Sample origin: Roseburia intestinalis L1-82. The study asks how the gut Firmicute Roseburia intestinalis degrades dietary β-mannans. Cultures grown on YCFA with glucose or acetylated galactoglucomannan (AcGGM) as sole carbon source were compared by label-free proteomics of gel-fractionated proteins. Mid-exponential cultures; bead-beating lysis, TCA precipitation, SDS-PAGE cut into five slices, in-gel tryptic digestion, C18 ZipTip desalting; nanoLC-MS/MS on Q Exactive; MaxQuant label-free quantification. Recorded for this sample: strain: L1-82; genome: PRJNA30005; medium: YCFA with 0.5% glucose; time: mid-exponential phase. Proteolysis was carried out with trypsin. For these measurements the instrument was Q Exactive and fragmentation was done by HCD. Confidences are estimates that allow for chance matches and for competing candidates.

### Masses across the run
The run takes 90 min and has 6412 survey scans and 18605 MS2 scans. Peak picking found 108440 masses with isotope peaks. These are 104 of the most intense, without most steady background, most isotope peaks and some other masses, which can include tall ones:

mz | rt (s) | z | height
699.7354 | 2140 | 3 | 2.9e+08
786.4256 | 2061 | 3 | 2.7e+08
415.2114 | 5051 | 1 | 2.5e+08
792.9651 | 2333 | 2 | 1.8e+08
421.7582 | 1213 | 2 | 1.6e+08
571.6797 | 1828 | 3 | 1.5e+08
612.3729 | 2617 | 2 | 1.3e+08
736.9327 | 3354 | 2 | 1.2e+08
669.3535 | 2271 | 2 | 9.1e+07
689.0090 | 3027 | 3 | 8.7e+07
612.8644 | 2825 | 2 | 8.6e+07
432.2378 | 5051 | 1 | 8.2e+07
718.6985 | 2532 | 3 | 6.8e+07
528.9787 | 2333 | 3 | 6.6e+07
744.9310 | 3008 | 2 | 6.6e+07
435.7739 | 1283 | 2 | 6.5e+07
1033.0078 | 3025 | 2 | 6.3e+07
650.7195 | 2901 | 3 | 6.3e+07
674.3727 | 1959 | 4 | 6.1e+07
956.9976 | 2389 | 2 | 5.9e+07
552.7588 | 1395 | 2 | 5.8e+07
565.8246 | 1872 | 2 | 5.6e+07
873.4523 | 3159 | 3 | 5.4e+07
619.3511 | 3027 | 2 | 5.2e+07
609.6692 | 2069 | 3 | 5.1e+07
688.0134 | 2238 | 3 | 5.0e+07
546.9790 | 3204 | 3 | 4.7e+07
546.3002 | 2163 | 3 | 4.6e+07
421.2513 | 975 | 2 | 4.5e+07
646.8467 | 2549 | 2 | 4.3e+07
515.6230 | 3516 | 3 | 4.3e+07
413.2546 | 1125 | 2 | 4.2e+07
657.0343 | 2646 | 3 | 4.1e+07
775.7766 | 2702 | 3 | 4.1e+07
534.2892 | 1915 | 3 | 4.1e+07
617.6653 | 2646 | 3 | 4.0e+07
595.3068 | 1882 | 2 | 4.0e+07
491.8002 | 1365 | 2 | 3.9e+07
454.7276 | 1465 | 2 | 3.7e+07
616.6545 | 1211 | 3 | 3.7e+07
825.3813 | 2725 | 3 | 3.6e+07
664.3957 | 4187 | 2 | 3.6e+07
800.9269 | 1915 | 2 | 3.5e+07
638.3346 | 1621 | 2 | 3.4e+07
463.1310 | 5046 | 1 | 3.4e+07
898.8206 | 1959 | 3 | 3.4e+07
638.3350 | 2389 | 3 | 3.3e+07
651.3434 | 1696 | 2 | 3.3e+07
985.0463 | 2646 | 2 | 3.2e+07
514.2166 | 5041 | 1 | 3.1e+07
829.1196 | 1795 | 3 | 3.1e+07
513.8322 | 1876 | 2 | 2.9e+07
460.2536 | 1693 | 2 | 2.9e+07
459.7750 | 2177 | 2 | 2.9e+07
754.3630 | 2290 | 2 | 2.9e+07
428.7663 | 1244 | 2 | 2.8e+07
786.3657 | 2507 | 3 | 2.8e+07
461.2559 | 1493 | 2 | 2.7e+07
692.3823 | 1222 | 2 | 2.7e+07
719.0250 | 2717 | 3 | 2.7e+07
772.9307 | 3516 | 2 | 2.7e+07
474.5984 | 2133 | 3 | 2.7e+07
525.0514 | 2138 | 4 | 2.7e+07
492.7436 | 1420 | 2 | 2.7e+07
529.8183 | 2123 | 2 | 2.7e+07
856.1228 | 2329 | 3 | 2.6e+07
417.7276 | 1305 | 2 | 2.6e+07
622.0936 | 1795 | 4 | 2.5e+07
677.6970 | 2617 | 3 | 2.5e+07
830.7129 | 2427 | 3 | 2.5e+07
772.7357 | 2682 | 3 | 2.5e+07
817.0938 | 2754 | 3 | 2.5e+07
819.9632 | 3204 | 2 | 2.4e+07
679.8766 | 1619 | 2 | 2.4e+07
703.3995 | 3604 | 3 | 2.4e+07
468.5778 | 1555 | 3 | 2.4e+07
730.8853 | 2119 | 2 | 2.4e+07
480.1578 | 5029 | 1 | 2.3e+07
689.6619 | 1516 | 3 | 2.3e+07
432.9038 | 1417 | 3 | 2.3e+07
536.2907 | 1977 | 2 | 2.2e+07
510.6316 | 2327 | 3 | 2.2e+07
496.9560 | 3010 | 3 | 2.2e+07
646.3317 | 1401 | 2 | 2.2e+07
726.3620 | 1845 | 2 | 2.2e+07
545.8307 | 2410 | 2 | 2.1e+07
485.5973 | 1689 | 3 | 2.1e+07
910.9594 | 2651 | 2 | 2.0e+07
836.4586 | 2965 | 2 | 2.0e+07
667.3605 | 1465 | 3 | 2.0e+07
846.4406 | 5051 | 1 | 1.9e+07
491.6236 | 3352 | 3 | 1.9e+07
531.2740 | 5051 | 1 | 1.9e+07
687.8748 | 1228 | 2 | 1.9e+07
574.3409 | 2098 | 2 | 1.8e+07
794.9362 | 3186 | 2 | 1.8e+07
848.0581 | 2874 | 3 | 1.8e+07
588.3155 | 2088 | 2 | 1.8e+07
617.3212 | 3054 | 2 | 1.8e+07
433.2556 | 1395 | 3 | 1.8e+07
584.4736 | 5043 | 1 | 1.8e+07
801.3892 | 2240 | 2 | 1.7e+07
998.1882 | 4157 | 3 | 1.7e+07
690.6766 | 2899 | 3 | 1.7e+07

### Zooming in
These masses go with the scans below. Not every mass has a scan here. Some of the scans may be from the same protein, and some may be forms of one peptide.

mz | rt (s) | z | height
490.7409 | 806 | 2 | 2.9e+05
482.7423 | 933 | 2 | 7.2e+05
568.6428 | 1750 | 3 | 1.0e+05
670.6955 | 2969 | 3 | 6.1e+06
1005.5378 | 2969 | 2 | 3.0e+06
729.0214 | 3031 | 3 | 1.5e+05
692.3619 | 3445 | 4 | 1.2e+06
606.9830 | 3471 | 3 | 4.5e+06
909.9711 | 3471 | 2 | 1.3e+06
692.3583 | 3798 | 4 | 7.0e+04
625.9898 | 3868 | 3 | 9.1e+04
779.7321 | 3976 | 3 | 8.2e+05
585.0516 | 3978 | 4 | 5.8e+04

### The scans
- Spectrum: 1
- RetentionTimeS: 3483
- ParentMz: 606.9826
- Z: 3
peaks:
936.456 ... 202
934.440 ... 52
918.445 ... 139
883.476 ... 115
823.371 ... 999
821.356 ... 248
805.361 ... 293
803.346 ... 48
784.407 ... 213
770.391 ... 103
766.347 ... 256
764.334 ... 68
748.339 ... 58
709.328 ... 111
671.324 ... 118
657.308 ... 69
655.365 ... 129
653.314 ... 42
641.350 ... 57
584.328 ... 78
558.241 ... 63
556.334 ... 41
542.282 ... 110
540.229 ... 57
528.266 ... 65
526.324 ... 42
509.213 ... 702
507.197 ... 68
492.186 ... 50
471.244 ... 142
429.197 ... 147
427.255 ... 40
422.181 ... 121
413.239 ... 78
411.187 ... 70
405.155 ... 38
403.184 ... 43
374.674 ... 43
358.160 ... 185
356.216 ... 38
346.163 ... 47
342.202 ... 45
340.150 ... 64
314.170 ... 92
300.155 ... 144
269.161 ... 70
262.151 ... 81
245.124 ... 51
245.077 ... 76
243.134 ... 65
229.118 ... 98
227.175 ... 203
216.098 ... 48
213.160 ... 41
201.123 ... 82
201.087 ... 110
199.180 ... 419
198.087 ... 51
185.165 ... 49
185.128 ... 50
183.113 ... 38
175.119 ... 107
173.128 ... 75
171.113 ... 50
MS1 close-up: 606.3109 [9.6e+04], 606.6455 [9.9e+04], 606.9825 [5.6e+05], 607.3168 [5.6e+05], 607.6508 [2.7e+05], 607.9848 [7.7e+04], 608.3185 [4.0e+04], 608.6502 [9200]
Best candidate: LLEDLAEVLGGTVSC[Carbamidomethyl]SR
Posterior probability: 99%
Labelled peaks:
ion	m/z
y1+ +R	175.119
y2+ +S	262.151
y3+ +C[Carbamidomethyl]	422.181
y4+ +S	509.213
y6+ +TV	709.328
y7+ +G	766.347
y8+ +G	823.371
y9+ +L	936.456
b2+ +LL	227.175
b3+ +E	356.216
b4+ +D	471.244
b5+ +L	584.328
b6+ +A	655.365
b7+ +E	784.407
b8+ +V	883.476
y2-NH3+	245.124
y3-NH3+	405.155
y4-NH3+	492.186
y6-H2O++	346.163
y7-H2O+	748.339
y7-H2O++	374.674
y8-H2O+	805.361
y8-H2O++	403.184
y9-H2O+	918.445
a2+	199.180
a5+	556.334
int. LG	171.113
int. TV-CO	173.128
int. TV-H2O	183.113
int. LA	185.128
int. VL-CO	185.165
int. GGT-H2O	198.087
int. AE	201.087
int. TV	201.123
int. VL	213.160
int. GGT	216.098
int. DL	229.118
int. LE	243.134
int. ED	245.077
int. DLA	300.155
int. LAE	314.170
int. LED-H2O	340.150
int. EVL	342.202
int. LED	358.160
int. LAEV	413.239
int. EDLA	429.197

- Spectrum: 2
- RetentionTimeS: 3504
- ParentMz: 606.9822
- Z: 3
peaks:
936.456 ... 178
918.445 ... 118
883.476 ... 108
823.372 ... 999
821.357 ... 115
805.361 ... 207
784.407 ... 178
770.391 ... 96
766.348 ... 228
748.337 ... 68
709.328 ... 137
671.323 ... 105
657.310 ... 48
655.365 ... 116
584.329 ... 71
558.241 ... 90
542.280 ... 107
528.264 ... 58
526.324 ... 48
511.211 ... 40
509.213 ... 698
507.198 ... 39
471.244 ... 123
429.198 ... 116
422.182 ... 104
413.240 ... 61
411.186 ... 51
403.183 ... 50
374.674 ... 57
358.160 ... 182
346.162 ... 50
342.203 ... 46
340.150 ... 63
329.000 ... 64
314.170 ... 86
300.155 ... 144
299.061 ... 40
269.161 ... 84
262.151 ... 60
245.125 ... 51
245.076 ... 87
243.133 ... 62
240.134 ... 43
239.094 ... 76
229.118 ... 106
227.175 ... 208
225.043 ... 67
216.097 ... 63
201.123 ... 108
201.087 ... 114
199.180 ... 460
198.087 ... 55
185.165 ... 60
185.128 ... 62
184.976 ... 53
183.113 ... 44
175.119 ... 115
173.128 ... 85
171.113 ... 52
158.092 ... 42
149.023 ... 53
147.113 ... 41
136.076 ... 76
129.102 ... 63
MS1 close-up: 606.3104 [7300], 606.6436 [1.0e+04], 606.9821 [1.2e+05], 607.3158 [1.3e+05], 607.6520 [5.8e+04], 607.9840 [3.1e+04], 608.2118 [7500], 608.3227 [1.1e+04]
The same precursor as scan 1 and at about the same time. Recurring here: scan 1's y1+, y2+, y3+, y4+, y6+, y7+, y8+ and y9+.
Best candidate: LLEDLAEVLGGTVSC[Carbamidomethyl]SR
Posterior probability: 99%
Labelled peaks:
ion	m/z
y1+ +R	175.119
y2+ +S	262.151
y3+ +C[Carbamidomethyl]	422.182
y4+ +S	509.213
y6+ +TV	709.328
y7+ +G	766.348
y8+ +G	823.372
y9+ +L	936.456
b2+ +LL	227.175
b4+ +ED	471.244
b5+ +L	584.329
b6+ +A	655.365
b7+ +E	784.407
b8+ +V	883.476
y1-NH3+	158.092
y2-NH3+	245.125
y6-H2O++	346.162
y7-H2O+	748.337
y7-H2O++	374.674
y8-H2O+	805.361
y8-H2O++	403.183
y9-H2O+	918.445
a2+	199.180
int. LG	171.113
int. TV-CO	173.128
int. TV-H2O	183.113
int. LA	185.128
int. GGT-H2O	198.087
int. AE	201.087
int. TV	201.123
int. GGT	216.097
int. DL	229.118
int. LE	243.133
int. ED	245.076
int. DLA	300.155
int. LAE	314.170
int. LED-H2O	340.150
int. EVL	342.203
int. LED	358.160
int. LAEV	413.240
int. EDLA	429.198

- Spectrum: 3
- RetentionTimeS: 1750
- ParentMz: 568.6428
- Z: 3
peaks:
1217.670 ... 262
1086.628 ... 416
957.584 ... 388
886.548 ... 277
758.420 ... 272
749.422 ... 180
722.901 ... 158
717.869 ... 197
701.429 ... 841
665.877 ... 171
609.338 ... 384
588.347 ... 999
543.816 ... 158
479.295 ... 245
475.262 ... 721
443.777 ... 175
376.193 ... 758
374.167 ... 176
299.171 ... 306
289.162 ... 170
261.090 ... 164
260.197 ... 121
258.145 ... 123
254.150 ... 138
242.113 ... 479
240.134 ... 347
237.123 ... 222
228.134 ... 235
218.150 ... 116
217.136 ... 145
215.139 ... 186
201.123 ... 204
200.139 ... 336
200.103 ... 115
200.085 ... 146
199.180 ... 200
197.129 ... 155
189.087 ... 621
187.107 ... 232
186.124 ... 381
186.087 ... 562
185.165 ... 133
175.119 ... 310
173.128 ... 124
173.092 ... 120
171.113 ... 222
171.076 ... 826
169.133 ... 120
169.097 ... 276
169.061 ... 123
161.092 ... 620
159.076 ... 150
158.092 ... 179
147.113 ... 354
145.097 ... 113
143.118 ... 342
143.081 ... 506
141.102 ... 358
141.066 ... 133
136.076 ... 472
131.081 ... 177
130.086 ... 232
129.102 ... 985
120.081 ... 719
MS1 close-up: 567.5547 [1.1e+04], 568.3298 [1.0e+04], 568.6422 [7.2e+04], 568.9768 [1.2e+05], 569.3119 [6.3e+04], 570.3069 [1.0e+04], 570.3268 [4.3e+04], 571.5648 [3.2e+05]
Best candidate: STANIMEAK[Carbamidomethyl]ILVSGGR
Posterior probability: 90%
Labelled peaks:
ion	m/z
y1+ +R	175.119
y3+ +GG	289.162
y4+ +S	376.193
y5+ +V	475.262
y6+ +L	588.347
y7+ +I	701.429
y8+ +K[Carbamidomethyl]	886.548
y8++	443.777
y9+ +A	957.584
y9++	479.295
y10+ +E	1086.628
y10++	543.816
y11+ +M	1217.670
y11++	609.338
y12++ +I	665.877
y13++ +N	722.901
y14++ +A	758.420
b2+ +ST	189.087
b4+ +AN	374.167
y1-NH3+	158.092
b2-H2O+	171.076
b3-H2O+	242.113
a2+	161.092
int. TA-CO	145.097
int. VS-H2O	169.097
int. TA	173.092
int. AN	186.087
int. VS	187.107
int. NI-CO	200.139
int. NI	228.134
int. ME	261.090
int. ANI	299.171

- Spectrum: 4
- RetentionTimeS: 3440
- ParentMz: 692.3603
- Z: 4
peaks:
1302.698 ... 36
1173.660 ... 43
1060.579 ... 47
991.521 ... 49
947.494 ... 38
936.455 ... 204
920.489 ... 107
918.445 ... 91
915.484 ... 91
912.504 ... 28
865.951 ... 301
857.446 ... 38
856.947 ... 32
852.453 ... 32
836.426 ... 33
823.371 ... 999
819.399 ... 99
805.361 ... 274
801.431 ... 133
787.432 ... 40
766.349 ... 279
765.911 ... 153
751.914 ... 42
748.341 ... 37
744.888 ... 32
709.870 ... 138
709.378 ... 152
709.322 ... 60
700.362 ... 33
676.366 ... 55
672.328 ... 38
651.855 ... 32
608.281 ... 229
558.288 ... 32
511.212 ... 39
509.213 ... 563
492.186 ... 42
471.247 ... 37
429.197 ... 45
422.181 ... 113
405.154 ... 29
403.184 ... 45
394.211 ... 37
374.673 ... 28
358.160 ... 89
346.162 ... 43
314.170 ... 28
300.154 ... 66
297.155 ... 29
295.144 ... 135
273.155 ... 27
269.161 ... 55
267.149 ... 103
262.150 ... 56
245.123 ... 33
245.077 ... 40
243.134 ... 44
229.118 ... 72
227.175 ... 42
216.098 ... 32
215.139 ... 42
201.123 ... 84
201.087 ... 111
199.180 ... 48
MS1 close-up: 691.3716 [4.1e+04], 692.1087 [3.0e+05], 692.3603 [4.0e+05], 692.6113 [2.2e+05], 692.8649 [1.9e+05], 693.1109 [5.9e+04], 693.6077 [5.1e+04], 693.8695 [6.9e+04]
Best candidate: GVGSKENFKLLEDLAEVLGGTVSC[Carbamidomethyl]SR as its M+1 isotope
Posterior probability: 99%
Labelled peaks:
ion	m/z
y2+ +SR	262.150
y3+ +C[Carbamidomethyl]	422.181
y4+ +S	509.213
y5+ +V	608.281
y6+ +T	709.322
y7+ +G	766.349
y8+ +G	823.371
y9+ +L	936.455
b6+	558.288
b7+ +N	672.328
b8+ +F	819.399
b9+ +K	947.494
b10+ +L	1060.579
b11+ +L	1173.660
b12+ +E	1302.698
b12++	651.855
b14++ +DL	765.911
b15++ +A	801.431
b16++ +E	865.951
b17++ +V	915.484
y2-NH3+	245.123
y3-NH3+	405.154
y4-NH3+	492.186
y6-H2O++	346.162
y7-H2O+	748.341
y7-H2O++	374.673
y8-H2O+	805.361
y8-H2O++	403.184
y9-H2O+	918.445
b13-H2O++	700.362
b16-H2O++	856.947
int. LL-CO	199.180
int. AE	201.087
int. TV	201.123
int. LE-CO	215.139
int. GGT	216.098
int. LL	227.175
int. DL	229.118
int. LE	243.134
int. ED	245.077
int. GSK	273.155
int. DLA	300.154
int. LAE	314.170
int. LED	358.160
int. EDLA	429.197
int. LLED	471.247
b16-H2O++ iso1	857.446

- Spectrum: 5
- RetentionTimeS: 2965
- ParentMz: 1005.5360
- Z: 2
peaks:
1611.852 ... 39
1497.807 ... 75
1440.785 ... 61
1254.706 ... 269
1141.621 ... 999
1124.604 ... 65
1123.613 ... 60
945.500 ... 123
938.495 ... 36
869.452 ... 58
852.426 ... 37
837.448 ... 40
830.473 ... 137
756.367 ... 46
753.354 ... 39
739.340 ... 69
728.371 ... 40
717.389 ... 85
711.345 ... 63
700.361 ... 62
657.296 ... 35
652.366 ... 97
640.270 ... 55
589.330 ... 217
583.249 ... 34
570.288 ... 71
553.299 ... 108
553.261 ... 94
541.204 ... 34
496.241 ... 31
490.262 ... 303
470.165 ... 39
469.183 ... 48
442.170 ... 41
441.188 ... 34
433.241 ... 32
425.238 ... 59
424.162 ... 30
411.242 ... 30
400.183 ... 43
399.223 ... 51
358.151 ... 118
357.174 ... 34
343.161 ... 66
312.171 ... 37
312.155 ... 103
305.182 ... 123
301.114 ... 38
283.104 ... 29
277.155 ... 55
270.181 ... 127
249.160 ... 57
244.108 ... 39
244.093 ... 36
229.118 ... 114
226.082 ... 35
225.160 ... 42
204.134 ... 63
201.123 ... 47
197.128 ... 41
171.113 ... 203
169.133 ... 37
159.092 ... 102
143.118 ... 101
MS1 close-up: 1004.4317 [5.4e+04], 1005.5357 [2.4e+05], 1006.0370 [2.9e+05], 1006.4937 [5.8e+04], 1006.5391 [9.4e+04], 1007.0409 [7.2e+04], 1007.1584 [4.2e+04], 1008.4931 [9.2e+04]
Best candidate: AVVENGWLPVDLQVGQTGK
Posterior probability: 99%
Labelled peaks:
ion	m/z
y2+ +GK	204.134
y3+ +T	305.182
y4+ +Q	433.241
y5+ +G	490.262
y6+ +V	589.330
y7+ +Q	717.389
y8+ +L	830.473
y9+ +D	945.500
y11+ +PV	1141.621
y12+ +L	1254.706
y13+ +W	1440.785
y14+ +G	1497.807
y15+ +N	1611.852
b2+ +AV	171.113
b3+ +V	270.181
b4+ +E	399.223
b6+ +NG	570.288
b7+ +W	756.367
b8+ +L	869.452
y7-NH3+	700.361
y11-H2O+	1123.613
y11-NH3+	1124.604
b5-NH3+	496.241
b6-NH3+	553.261
b7-NH3+	739.340
b8-NH3+	852.426
a2+	143.118
a7+	728.371
int. PV-CO	169.133
int. PV	197.128
int. VE-CO	201.123
int. EN-H2O	226.082
int. VE	229.118
int. EN	244.093
int. GW	244.108
int. ENG-H2O	283.104
int. ENG	301.114
int. PVD	312.155
int. VEN	343.161
int. DLQ	357.174
int. NGW	358.151
int. VENG	400.183
int. LPVD	425.238
int. PVDLQ	553.299
int. PVDLQV	652.366
immonium W	159.092

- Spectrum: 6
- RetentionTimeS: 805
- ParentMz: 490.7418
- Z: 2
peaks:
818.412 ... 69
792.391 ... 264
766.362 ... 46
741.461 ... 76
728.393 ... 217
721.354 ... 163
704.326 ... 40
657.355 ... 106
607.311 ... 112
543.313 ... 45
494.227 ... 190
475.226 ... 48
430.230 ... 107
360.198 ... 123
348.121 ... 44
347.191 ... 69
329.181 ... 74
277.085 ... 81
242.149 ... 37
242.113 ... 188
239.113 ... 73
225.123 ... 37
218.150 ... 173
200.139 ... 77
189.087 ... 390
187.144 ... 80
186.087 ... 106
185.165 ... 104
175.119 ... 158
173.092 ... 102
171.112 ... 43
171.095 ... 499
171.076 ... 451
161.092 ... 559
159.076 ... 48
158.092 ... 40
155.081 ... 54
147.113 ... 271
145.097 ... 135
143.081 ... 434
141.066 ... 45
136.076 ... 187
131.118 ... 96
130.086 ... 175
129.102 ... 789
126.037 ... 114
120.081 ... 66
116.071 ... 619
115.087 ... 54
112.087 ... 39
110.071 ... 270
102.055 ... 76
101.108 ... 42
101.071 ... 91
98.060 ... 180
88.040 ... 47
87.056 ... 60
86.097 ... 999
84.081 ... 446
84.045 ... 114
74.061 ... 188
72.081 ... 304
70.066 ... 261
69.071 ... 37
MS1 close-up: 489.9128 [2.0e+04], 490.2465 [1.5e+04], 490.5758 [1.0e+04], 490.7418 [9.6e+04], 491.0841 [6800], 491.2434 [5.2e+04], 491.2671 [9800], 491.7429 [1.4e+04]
Best candidate: STANIM[Oxidation]EAK
Posterior probability: 99%
Labelled peaks:
ion	m/z
y1+ +K	147.113
y2+ +A	218.150
y3+ +E	347.191
y4+ +M[Oxidation]	494.227
y5+ +I	607.311
y6+ +N	721.354
y7+ +A	792.391
b2+ +ST	189.087
y1-H2O+	129.102
y1-NH3+	130.086
y2-H2O+	200.139
y3-H2O+	329.181
y4-CH4SO+	430.230
y5-CH4SO+	543.313
y6-CH4SO+	657.355
y6-NH3+	704.326
y7-CH4SO+	728.393
b2-H2O+	171.076
b3-H2O+	242.113
a2+	161.092
int. M[Oxidation]EA	348.121
immonium T	74.061
immonium E-H2O	84.045
immonium K-NH3	84.081
immonium L/I	86.097
immonium N	87.056
immonium K	101.108
immonium E	102.055

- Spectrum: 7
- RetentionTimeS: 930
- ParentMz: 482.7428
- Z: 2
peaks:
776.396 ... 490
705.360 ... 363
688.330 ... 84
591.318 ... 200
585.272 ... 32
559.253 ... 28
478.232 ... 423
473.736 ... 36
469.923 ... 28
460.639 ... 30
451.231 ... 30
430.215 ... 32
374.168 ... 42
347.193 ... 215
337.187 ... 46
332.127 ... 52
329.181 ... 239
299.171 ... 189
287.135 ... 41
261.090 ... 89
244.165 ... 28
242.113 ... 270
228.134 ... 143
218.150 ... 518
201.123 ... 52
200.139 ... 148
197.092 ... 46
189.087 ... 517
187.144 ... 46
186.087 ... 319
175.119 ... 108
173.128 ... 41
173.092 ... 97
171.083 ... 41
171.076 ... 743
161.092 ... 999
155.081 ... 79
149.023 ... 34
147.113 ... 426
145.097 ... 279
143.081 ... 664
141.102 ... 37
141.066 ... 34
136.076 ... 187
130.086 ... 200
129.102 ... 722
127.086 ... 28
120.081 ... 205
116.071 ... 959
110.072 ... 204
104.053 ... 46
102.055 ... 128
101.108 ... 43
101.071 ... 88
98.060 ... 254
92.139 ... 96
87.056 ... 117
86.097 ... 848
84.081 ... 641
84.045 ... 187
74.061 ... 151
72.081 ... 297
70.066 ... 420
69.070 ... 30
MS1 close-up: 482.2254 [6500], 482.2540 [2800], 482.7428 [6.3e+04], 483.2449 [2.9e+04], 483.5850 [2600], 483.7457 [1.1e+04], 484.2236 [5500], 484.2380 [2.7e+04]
Relative to scan 6, this peptide measures about 16.00 Da lighter. Shared peaks include that scan's b2+, y1+, y2+ and y3+. Moved by the same mass: that scan's y4+ to 478.232, y5+ to 591.318, y6+ to 705.360, y7+ to 776.396.
Best candidate: STANIMEAK
Posterior probability: 99%
Labelled peaks:
ion	m/z
y1+ +K	147.113
y2+ +A	218.150
y3+ +E	347.193
y4+ +M	478.232
y5+ +I	591.318
y6+ +N	705.360
y7+ +A	776.396
b2+ +ST	189.087
b4+ +AN	374.168
y1-H2O+	129.102
y1-NH3+	130.086
y2-H2O+	200.139
y2-NH3+	201.123
y3-H2O+	329.181
y6-NH3+	688.330
b2-H2O+	171.076
b3-H2O+	242.113
a2+	161.092
precursor-H2O++	473.736
int. TA-CO	145.097
int. TA-H2O	155.081
int. TA	173.092
int. AN	186.087
int. NI	228.134
int. ME	261.090
int. TAN	287.135
int. ANI	299.171
int. MEA	332.127
immonium T	74.061
immonium E-H2O	84.045
immonium K-NH3	84.081
immonium L/I	86.097
immonium N	87.056
immonium K	101.108
immonium E	102.055
immonium M	104.053

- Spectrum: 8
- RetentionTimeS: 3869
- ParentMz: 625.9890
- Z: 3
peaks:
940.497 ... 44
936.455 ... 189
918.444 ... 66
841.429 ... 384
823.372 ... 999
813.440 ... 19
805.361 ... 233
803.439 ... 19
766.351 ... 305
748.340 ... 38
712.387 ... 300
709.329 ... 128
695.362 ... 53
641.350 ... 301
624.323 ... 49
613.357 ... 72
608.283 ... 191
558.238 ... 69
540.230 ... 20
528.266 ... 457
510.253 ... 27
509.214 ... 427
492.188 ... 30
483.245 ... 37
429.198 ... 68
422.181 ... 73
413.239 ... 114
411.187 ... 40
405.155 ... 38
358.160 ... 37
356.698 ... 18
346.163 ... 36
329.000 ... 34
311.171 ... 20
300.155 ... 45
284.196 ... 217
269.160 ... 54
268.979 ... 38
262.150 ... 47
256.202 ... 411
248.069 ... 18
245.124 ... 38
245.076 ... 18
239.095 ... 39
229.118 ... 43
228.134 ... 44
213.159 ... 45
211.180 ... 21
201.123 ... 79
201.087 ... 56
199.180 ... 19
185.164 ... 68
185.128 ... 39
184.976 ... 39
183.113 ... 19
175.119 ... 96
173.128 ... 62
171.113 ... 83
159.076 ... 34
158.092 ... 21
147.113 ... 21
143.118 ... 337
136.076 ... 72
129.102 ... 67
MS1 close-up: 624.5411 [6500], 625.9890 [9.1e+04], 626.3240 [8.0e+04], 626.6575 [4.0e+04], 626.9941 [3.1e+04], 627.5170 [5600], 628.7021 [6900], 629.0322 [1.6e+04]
Compared with scan 1, the neutral mass is about 57.02 Da heavier. The peaks in common include that scan's y1+, y2+, y3+, y4+, y6+, y7+, y8+ and y9+. Shifted by that mass: scan 1's b2+ to 284.196, b3+ to 413.239, b4+ to 528.266, b5+ to 641.350, b6+ to 712.387.
Best candidate: [Carbamidomethyl]-LLEDLAEVLGGTVSC[Carbamidomethyl]SR
Posterior probability: 90%
Labelled peaks:
ion	m/z
y1+ +R	175.119
y2+ +S	262.150
y3+ +C[Carbamidomethyl]	422.181
y4+ +S	509.214
y5+ +V	608.283
y6+ +T	709.329
y7+ +G	766.351
y8+ +G	823.372
y9+ +L	936.455
b1+ +[Carbamidomethyl]-L	171.113
b2+ +L	284.196
b3+ +E	413.239
b4+ +D	528.266
b5+ +L	641.350
b6+ +A	712.387
b7+ +E	841.429
b8+ +V	940.497
y1-NH3+	158.092
y2-NH3+	245.124
y3-NH3+	405.155
y4-NH3+	492.188
y6-H2O++	346.163
y7-H2O+	748.340
y8-H2O+	805.361
y9-H2O+	918.444
b4-H2O+	510.253
a1+	143.118
a2+	256.202
a5+	613.357
a7+	813.440
int. GT	159.076
int. TV-CO	173.128
int. TV-H2O	183.113
int. LA	185.128
int. VL-CO	185.164
int. AE	201.087
int. TV	201.123
int. VL	213.159
int. LGG	228.134
int. DL	229.118
int. ED	245.076
int. SC[Carbamidomethyl]	248.069
int. DLA	300.155
int. LED	358.160
int. EDLA	429.198

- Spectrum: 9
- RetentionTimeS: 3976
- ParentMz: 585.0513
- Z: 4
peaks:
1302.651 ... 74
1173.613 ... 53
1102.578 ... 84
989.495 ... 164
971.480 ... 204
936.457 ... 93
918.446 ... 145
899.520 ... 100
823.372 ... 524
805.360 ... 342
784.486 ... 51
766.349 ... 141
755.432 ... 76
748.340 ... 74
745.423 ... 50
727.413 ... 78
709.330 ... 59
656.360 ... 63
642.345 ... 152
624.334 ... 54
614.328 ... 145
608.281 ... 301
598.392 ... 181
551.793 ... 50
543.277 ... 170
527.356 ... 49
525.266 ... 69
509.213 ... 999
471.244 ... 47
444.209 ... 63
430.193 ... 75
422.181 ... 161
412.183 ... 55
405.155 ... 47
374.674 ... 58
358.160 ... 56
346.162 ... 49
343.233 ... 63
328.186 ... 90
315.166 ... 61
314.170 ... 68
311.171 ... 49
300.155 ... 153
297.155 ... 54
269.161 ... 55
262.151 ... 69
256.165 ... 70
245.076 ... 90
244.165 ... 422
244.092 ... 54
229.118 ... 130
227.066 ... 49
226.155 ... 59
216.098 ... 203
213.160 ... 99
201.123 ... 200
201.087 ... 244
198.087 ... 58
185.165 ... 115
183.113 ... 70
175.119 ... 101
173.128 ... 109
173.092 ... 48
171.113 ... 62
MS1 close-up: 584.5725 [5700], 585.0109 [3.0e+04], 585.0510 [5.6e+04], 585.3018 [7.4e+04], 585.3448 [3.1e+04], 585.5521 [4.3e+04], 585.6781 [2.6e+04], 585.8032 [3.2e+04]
Against scan 8, this peptide measures about 461.23 Da heavier. Shared peaks include scan 8's y2+, y3+, y4+, y5+, y6+, y7+, y8+ and y9+. Moved by the same mass: that scan's b2+ to 745.423 (b6+ here), b4+ to 989.495 (b8+ here), b5+ to 1102.578 (b9+ here), b6+ to 1173.613 (b10+ here), b7+ to 1302.651 (b11+ here).
Best candidate: ENFKLLEDLAEVLGGTVSC[Carbamidomethyl]SR
Posterior probability: 99%
Labelled peaks:
ion	m/z
y1+ +R	175.119
y2+ +S	262.151
y3+ +C[Carbamidomethyl]	422.181
y4+ +S	509.213
y5+ +V	608.281
y6+ +T	709.330
y7+ +G	766.349
y8+ +G	823.372
y9+ +L	936.457
b2+ +EN	244.092
b6+	745.423
b8+ +ED	989.495
b9+ +L	1102.578
b9++	551.793
b10+ +A	1173.613
b11+ +E	1302.651
y3-NH3+	405.155
y6-H2O++	346.162
y7-H2O+	748.340
y7-H2O++	374.674
y8-H2O+	805.360
y9-H2O+	918.446
b2-NH3+	227.066
b5-H2O+	614.328
b6-H2O+	727.413
b8-H2O+	971.480
b9-NH3++	543.277
a2+	216.098
int. LG	171.113
int. AE-CO	173.092
int. TV-CO	173.128
int. TV-H2O	183.113
int. VL-CO	185.165
int. AE	201.087
int. TV	201.123
int. VL	213.160
int. DL	229.118
int. ED	245.076
int. DLA	300.155
int. LAE	314.170
int. LED	358.160
int. LLED	471.244
Probably co-isolated: SGAVDIVIVDSVAALVPK (3+, m/z 585.01): y2+ 244.165, b4+ 315.166, y3+ 343.233, b5+ 430.193, y5+ 527.356, y6+ 598.392, b7+ 642.345, b8+ 755.432, y9+ 899.520

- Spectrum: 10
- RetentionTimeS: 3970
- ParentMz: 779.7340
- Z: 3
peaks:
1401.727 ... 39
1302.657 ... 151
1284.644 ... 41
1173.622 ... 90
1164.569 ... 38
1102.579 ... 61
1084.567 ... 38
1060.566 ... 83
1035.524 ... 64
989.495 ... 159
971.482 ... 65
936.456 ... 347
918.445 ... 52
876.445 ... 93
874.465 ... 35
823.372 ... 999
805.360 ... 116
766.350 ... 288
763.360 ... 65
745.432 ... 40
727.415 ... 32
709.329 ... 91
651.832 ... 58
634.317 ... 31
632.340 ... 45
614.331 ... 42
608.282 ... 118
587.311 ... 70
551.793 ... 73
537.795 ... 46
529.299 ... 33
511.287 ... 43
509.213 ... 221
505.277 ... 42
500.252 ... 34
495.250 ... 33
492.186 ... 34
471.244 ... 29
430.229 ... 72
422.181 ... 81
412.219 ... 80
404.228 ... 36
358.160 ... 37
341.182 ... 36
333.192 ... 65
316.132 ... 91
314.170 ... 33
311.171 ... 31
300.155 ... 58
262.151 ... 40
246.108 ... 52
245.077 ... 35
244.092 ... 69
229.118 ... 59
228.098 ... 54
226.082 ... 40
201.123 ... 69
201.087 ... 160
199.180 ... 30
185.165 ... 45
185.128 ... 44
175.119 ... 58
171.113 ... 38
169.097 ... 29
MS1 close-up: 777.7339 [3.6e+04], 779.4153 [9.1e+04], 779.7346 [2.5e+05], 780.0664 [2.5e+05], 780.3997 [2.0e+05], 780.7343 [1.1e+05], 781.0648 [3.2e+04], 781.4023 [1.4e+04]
The same neutral mass as scan 9, in a different charge state and at about the same time. Shared peaks include scan 9's y2+, y3+, y4+, y5+, y6+, y7+, y8+ and y9+.
Best candidate: ENFKLLEDLAEVLGGTVSC[Carbamidomethyl]SR
Posterior probability: 99%
Labelled peaks:
ion	m/z
y1+ +R	175.119
y2+ +S	262.151
y3+ +C[Carbamidomethyl]	422.181
y4+ +S	509.213
y5+ +V	608.282
y6+ +T	709.329
y7+ +G	766.350
y8+ +G	823.372
y9+ +L	936.456
y10+ +V	1035.524
y11+ +E	1164.569
b2+ +EN	244.092
b5+ +FKL	632.340
b7+ +LE	874.465
b8+ +D	989.495
b8++	495.250
b9+ +L	1102.579
b9++	551.793
b10+ +A	1173.622
b10++	587.311
b11+ +E	1302.657
b11++	651.832
b12+ +V	1401.727
y4-NH3+	492.186
y4-H2O++	246.108
y8-H2O+	805.360
y9-H2O+	918.445
b2-H2O+	226.082
b5-H2O+	614.331
b6-H2O+	727.415
b8-H2O+	971.482
b9-H2O+	1084.567
b11-H2O+	1284.644
int. LG	171.113
int. LA	185.128
int. AE	201.087
int. TV	201.123
int. DL	229.118
int. ED	245.077
int. DLA	300.155
int. LAE	314.170
int. LED	358.160
int. LLED	471.244

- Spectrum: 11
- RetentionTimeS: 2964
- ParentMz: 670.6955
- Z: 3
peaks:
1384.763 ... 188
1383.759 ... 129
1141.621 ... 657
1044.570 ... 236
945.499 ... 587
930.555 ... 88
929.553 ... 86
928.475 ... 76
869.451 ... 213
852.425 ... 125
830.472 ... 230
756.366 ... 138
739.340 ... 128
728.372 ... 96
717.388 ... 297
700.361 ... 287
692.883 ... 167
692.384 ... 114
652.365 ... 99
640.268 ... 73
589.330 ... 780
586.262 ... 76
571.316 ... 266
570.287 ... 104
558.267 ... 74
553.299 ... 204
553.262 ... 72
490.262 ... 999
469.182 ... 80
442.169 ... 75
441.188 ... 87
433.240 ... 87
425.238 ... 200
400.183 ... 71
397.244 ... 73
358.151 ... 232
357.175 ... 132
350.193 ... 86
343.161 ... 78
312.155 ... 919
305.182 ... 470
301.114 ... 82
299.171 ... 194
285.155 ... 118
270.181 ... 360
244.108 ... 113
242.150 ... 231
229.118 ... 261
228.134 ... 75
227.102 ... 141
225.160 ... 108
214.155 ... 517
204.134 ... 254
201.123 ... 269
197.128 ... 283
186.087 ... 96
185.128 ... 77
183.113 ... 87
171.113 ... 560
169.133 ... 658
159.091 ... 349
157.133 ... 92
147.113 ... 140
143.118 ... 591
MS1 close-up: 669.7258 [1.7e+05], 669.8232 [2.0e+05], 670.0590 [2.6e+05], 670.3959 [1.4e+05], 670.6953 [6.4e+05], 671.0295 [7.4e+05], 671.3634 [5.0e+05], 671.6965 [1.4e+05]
Same neutral mass as scan 5, at another charge and at about the same time. Recurring here: that scan's y3+, y4+, y5+, y6+, y7+, y8+, y9+ and y11+.
Best candidate: AVVENGWLPVDLQVGQTGK
Posterior probability: 99%
Labelled peaks:
ion	m/z
y1+ +K	147.113
y2+ +G	204.134
y3+ +T	305.182
y4+ +Q	433.240
y5+ +G	490.262
y6+ +V	589.330
y7+ +Q	717.388
y8+ +L	830.472
y9+ +D	945.499
y10+ +V	1044.570
y11+ +P	1141.621
y11++	571.316
b2+ +AV	171.113
b3+ +V	270.181
b6+ +ENG	570.287
b7+ +W	756.366
b8+ +L	869.451
y7-NH3+	700.361
y7-H2O++	350.193
y9-NH3+	928.475
b6-NH3+	553.262
b7-NH3+	739.340
b8-NH3+	852.425
a2+	143.118
a7+	728.372
int. PV-CO	169.133
int. GQ	186.087
int. PV	197.128
int. VE-CO	201.123
int. LQ-CO	214.155
int. QV	228.134
int. VE	229.118
int. LQ	242.150
int. GW	244.108
int. QVG	285.155
int. ENG	301.114
int. PVD	312.155
int. VEN	343.161
int. DLQ	357.175
int. NGW	358.151
int. VENG	400.183
int. LPVD	425.238
int. PVDLQ	553.299
int. PVDLQV	652.365
immonium W	159.091

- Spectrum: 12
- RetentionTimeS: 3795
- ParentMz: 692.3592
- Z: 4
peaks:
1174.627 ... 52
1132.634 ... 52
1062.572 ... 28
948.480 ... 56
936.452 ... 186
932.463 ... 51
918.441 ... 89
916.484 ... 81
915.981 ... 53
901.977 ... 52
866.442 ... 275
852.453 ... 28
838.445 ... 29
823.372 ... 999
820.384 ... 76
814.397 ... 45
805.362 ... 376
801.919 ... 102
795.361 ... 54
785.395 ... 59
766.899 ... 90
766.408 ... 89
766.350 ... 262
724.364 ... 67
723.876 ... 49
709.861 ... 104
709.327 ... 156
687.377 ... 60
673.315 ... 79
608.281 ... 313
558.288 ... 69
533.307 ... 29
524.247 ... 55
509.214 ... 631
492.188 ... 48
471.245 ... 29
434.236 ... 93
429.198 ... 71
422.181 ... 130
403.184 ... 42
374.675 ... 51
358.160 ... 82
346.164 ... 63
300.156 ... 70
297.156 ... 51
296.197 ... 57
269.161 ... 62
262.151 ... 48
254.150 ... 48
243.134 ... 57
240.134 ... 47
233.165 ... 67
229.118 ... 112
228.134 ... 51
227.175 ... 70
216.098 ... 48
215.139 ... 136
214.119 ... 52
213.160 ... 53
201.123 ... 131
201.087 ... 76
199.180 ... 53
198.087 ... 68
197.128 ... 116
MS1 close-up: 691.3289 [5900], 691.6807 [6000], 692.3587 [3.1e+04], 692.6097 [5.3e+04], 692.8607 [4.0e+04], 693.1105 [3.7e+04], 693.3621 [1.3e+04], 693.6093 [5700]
Compared with scan 10, the neutral mass is about 429.23 Da heavier. Recurring here: scan 10's y2+, y3+, y4+, y5+, y6+, y7+, y8+ and y9+. Moved by the same mass, divided by the ion's charge: scan 10's b2+ to 673.315 (b7+ here), b8++ to 709.861 (b13++ here), b9++ to 766.408 (b14++ here), b10++ to 801.919 (b15++ here), b11++ to 866.442 (b16++ here).
Best candidate: GVGSKEN[Deamidated]FKLLEDLAEVLGGTVSC[Carbamidomethyl]SR
Posterior probability: 98%
Labelled peaks:
ion	m/z
y2+ +SR	262.151
y3+ +C[Carbamidomethyl]	422.181
y4+ +S	509.214
y5+ +V	608.281
y6+ +T	709.327
y7+ +G	766.350
y8+ +G	823.372
y9+ +L	936.452
b3+ +GVG	214.119
b6+ +SKE	558.288
b7+ +N[Deamidated]	673.315
b8+ +F	820.384
b9+ +K	948.480
b13++	709.861
b14++ +L	766.408
b15++ +A	801.919
b16++ +E	866.442
b17++ +V	915.981
y4-NH3+	492.188
y6-H2O++	346.164
y7-H2O++	374.675
y8-H2O+	805.362
y8-H2O++	403.184
y9-H2O+	918.441
int. GGT-H2O	198.087
int. LL-CO	199.180
int. AE	201.087
int. TV	201.123
int. VL	213.160
int. LE-CO	215.139
int. GGT	216.098
int. LL	227.175
int. LGG	228.134
int. DL	229.118
int. LE	243.134
int. DLA	300.156
int. LED	358.160
int. EDLA	429.198
int. LLED	471.245
b17++ iso1	916.484

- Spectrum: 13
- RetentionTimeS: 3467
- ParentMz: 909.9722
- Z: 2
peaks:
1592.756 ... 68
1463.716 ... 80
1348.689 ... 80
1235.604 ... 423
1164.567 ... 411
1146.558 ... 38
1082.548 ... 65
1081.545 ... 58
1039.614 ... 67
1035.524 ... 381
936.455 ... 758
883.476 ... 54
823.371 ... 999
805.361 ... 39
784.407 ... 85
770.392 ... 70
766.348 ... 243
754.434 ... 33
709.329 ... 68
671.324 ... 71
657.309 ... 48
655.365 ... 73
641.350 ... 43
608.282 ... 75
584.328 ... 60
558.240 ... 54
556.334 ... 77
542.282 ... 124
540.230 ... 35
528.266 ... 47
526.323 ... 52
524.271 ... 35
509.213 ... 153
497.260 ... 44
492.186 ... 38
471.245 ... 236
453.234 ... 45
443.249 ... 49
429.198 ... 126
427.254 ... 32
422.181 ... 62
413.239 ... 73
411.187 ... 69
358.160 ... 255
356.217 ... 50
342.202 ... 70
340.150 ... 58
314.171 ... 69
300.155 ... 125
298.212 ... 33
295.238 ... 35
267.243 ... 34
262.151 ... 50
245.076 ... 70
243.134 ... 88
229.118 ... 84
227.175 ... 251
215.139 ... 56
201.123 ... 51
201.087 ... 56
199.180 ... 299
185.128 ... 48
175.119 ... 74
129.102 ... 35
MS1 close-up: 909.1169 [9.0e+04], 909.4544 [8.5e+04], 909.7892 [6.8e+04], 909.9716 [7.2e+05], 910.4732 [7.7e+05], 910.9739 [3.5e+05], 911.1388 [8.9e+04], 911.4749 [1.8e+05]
Same neutral mass as scan 1, in a different charge state and at about the same time. Shared peaks include that scan's y1+, y2+, y3+, y4+, y6+, y7+, y8+ and y9+.
Best candidate: LLEDLAEVLGGTVSC[Carbamidomethyl]SR
Posterior probability: 99%
Labelled peaks:
ion	m/z
y1+ +R	175.119
y2+ +S	262.151
y3+ +C[Carbamidomethyl]	422.181
y4+ +S	509.213
y5+ +V	608.282
y6+ +T	709.329
y7+ +G	766.348
y8+ +G	823.371
y9+ +L	936.455
y10+ +V	1035.524
y11+ +E	1164.567
y12+ +A	1235.604
y13+ +L	1348.689
y14+ +D	1463.716
y15+ +E	1592.756
b2+ +LL	227.175
b3+ +E	356.217
b4+ +D	471.245
b5+ +L	584.328
b6+ +A	655.365
b7+ +E	784.407
b8+ +V	883.476
y4-NH3+	492.186
y8-H2O+	805.361
y11-H2O+	1146.558
b4-H2O+	453.234
a2+	199.180
a4+	443.249
a5+	556.334
int. LA	185.128
int. AE	201.087
int. TV	201.123
int. LE-CO	215.139
int. DL	229.118
int. LE	243.134
int. ED	245.076
int. DLA	300.155
int. LAE	314.171
int. LED-H2O	340.150
int. EVL	342.202
int. LED	358.160
int. LAEV	413.239
int. EDLA	429.198

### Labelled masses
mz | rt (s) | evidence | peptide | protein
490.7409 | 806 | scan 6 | STANIM[Oxidation]EAK | etfA
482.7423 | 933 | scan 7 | STANIMEAK | etfA
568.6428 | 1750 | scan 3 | STANIMEAK[Carbamidomethyl]ILVSGGR | etfA
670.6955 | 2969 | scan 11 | AVVENGWLPVDLQVGQTGK | etfA
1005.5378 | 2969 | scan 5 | AVVENGWLPVDLQVGQTGK | etfA
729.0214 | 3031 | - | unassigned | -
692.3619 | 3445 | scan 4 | GVGSKENFKLLEDLAEVLGGTVSC[Carbamidomethyl]SR as its M+1 isotope | etfA
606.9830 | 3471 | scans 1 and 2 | LLEDLAEVLGGTVSC[Carbamidomethyl]SR | etfA
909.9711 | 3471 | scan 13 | LLEDLAEVLGGTVSC[Carbamidomethyl]SR | etfA
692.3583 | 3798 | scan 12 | GVGSKEN[Deamidated]FKLLEDLAEVLGGTVSC[Carbamidomethyl]SR | etfA
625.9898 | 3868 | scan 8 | [Carbamidomethyl]-LLEDLAEVLGGTVSC[Carbamidomethyl]SR | etfA
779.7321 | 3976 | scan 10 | ENFKLLEDLAEVLGGTVSC[Carbamidomethyl]SR | etfA
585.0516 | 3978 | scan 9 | ENFKLLEDLAEVLGGTVSC[Carbamidomethyl]SR | etfA

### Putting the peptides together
- Scans 1, 2, 3, 4, 5, 6, 7, 8, 9, 10, 11, 12 and 13: 6 peptides of Caffeyl-CoA reductase-Etf complex subunit CarE (etfA, C7G573). These scans cover residues 220-280 of its 348 residues.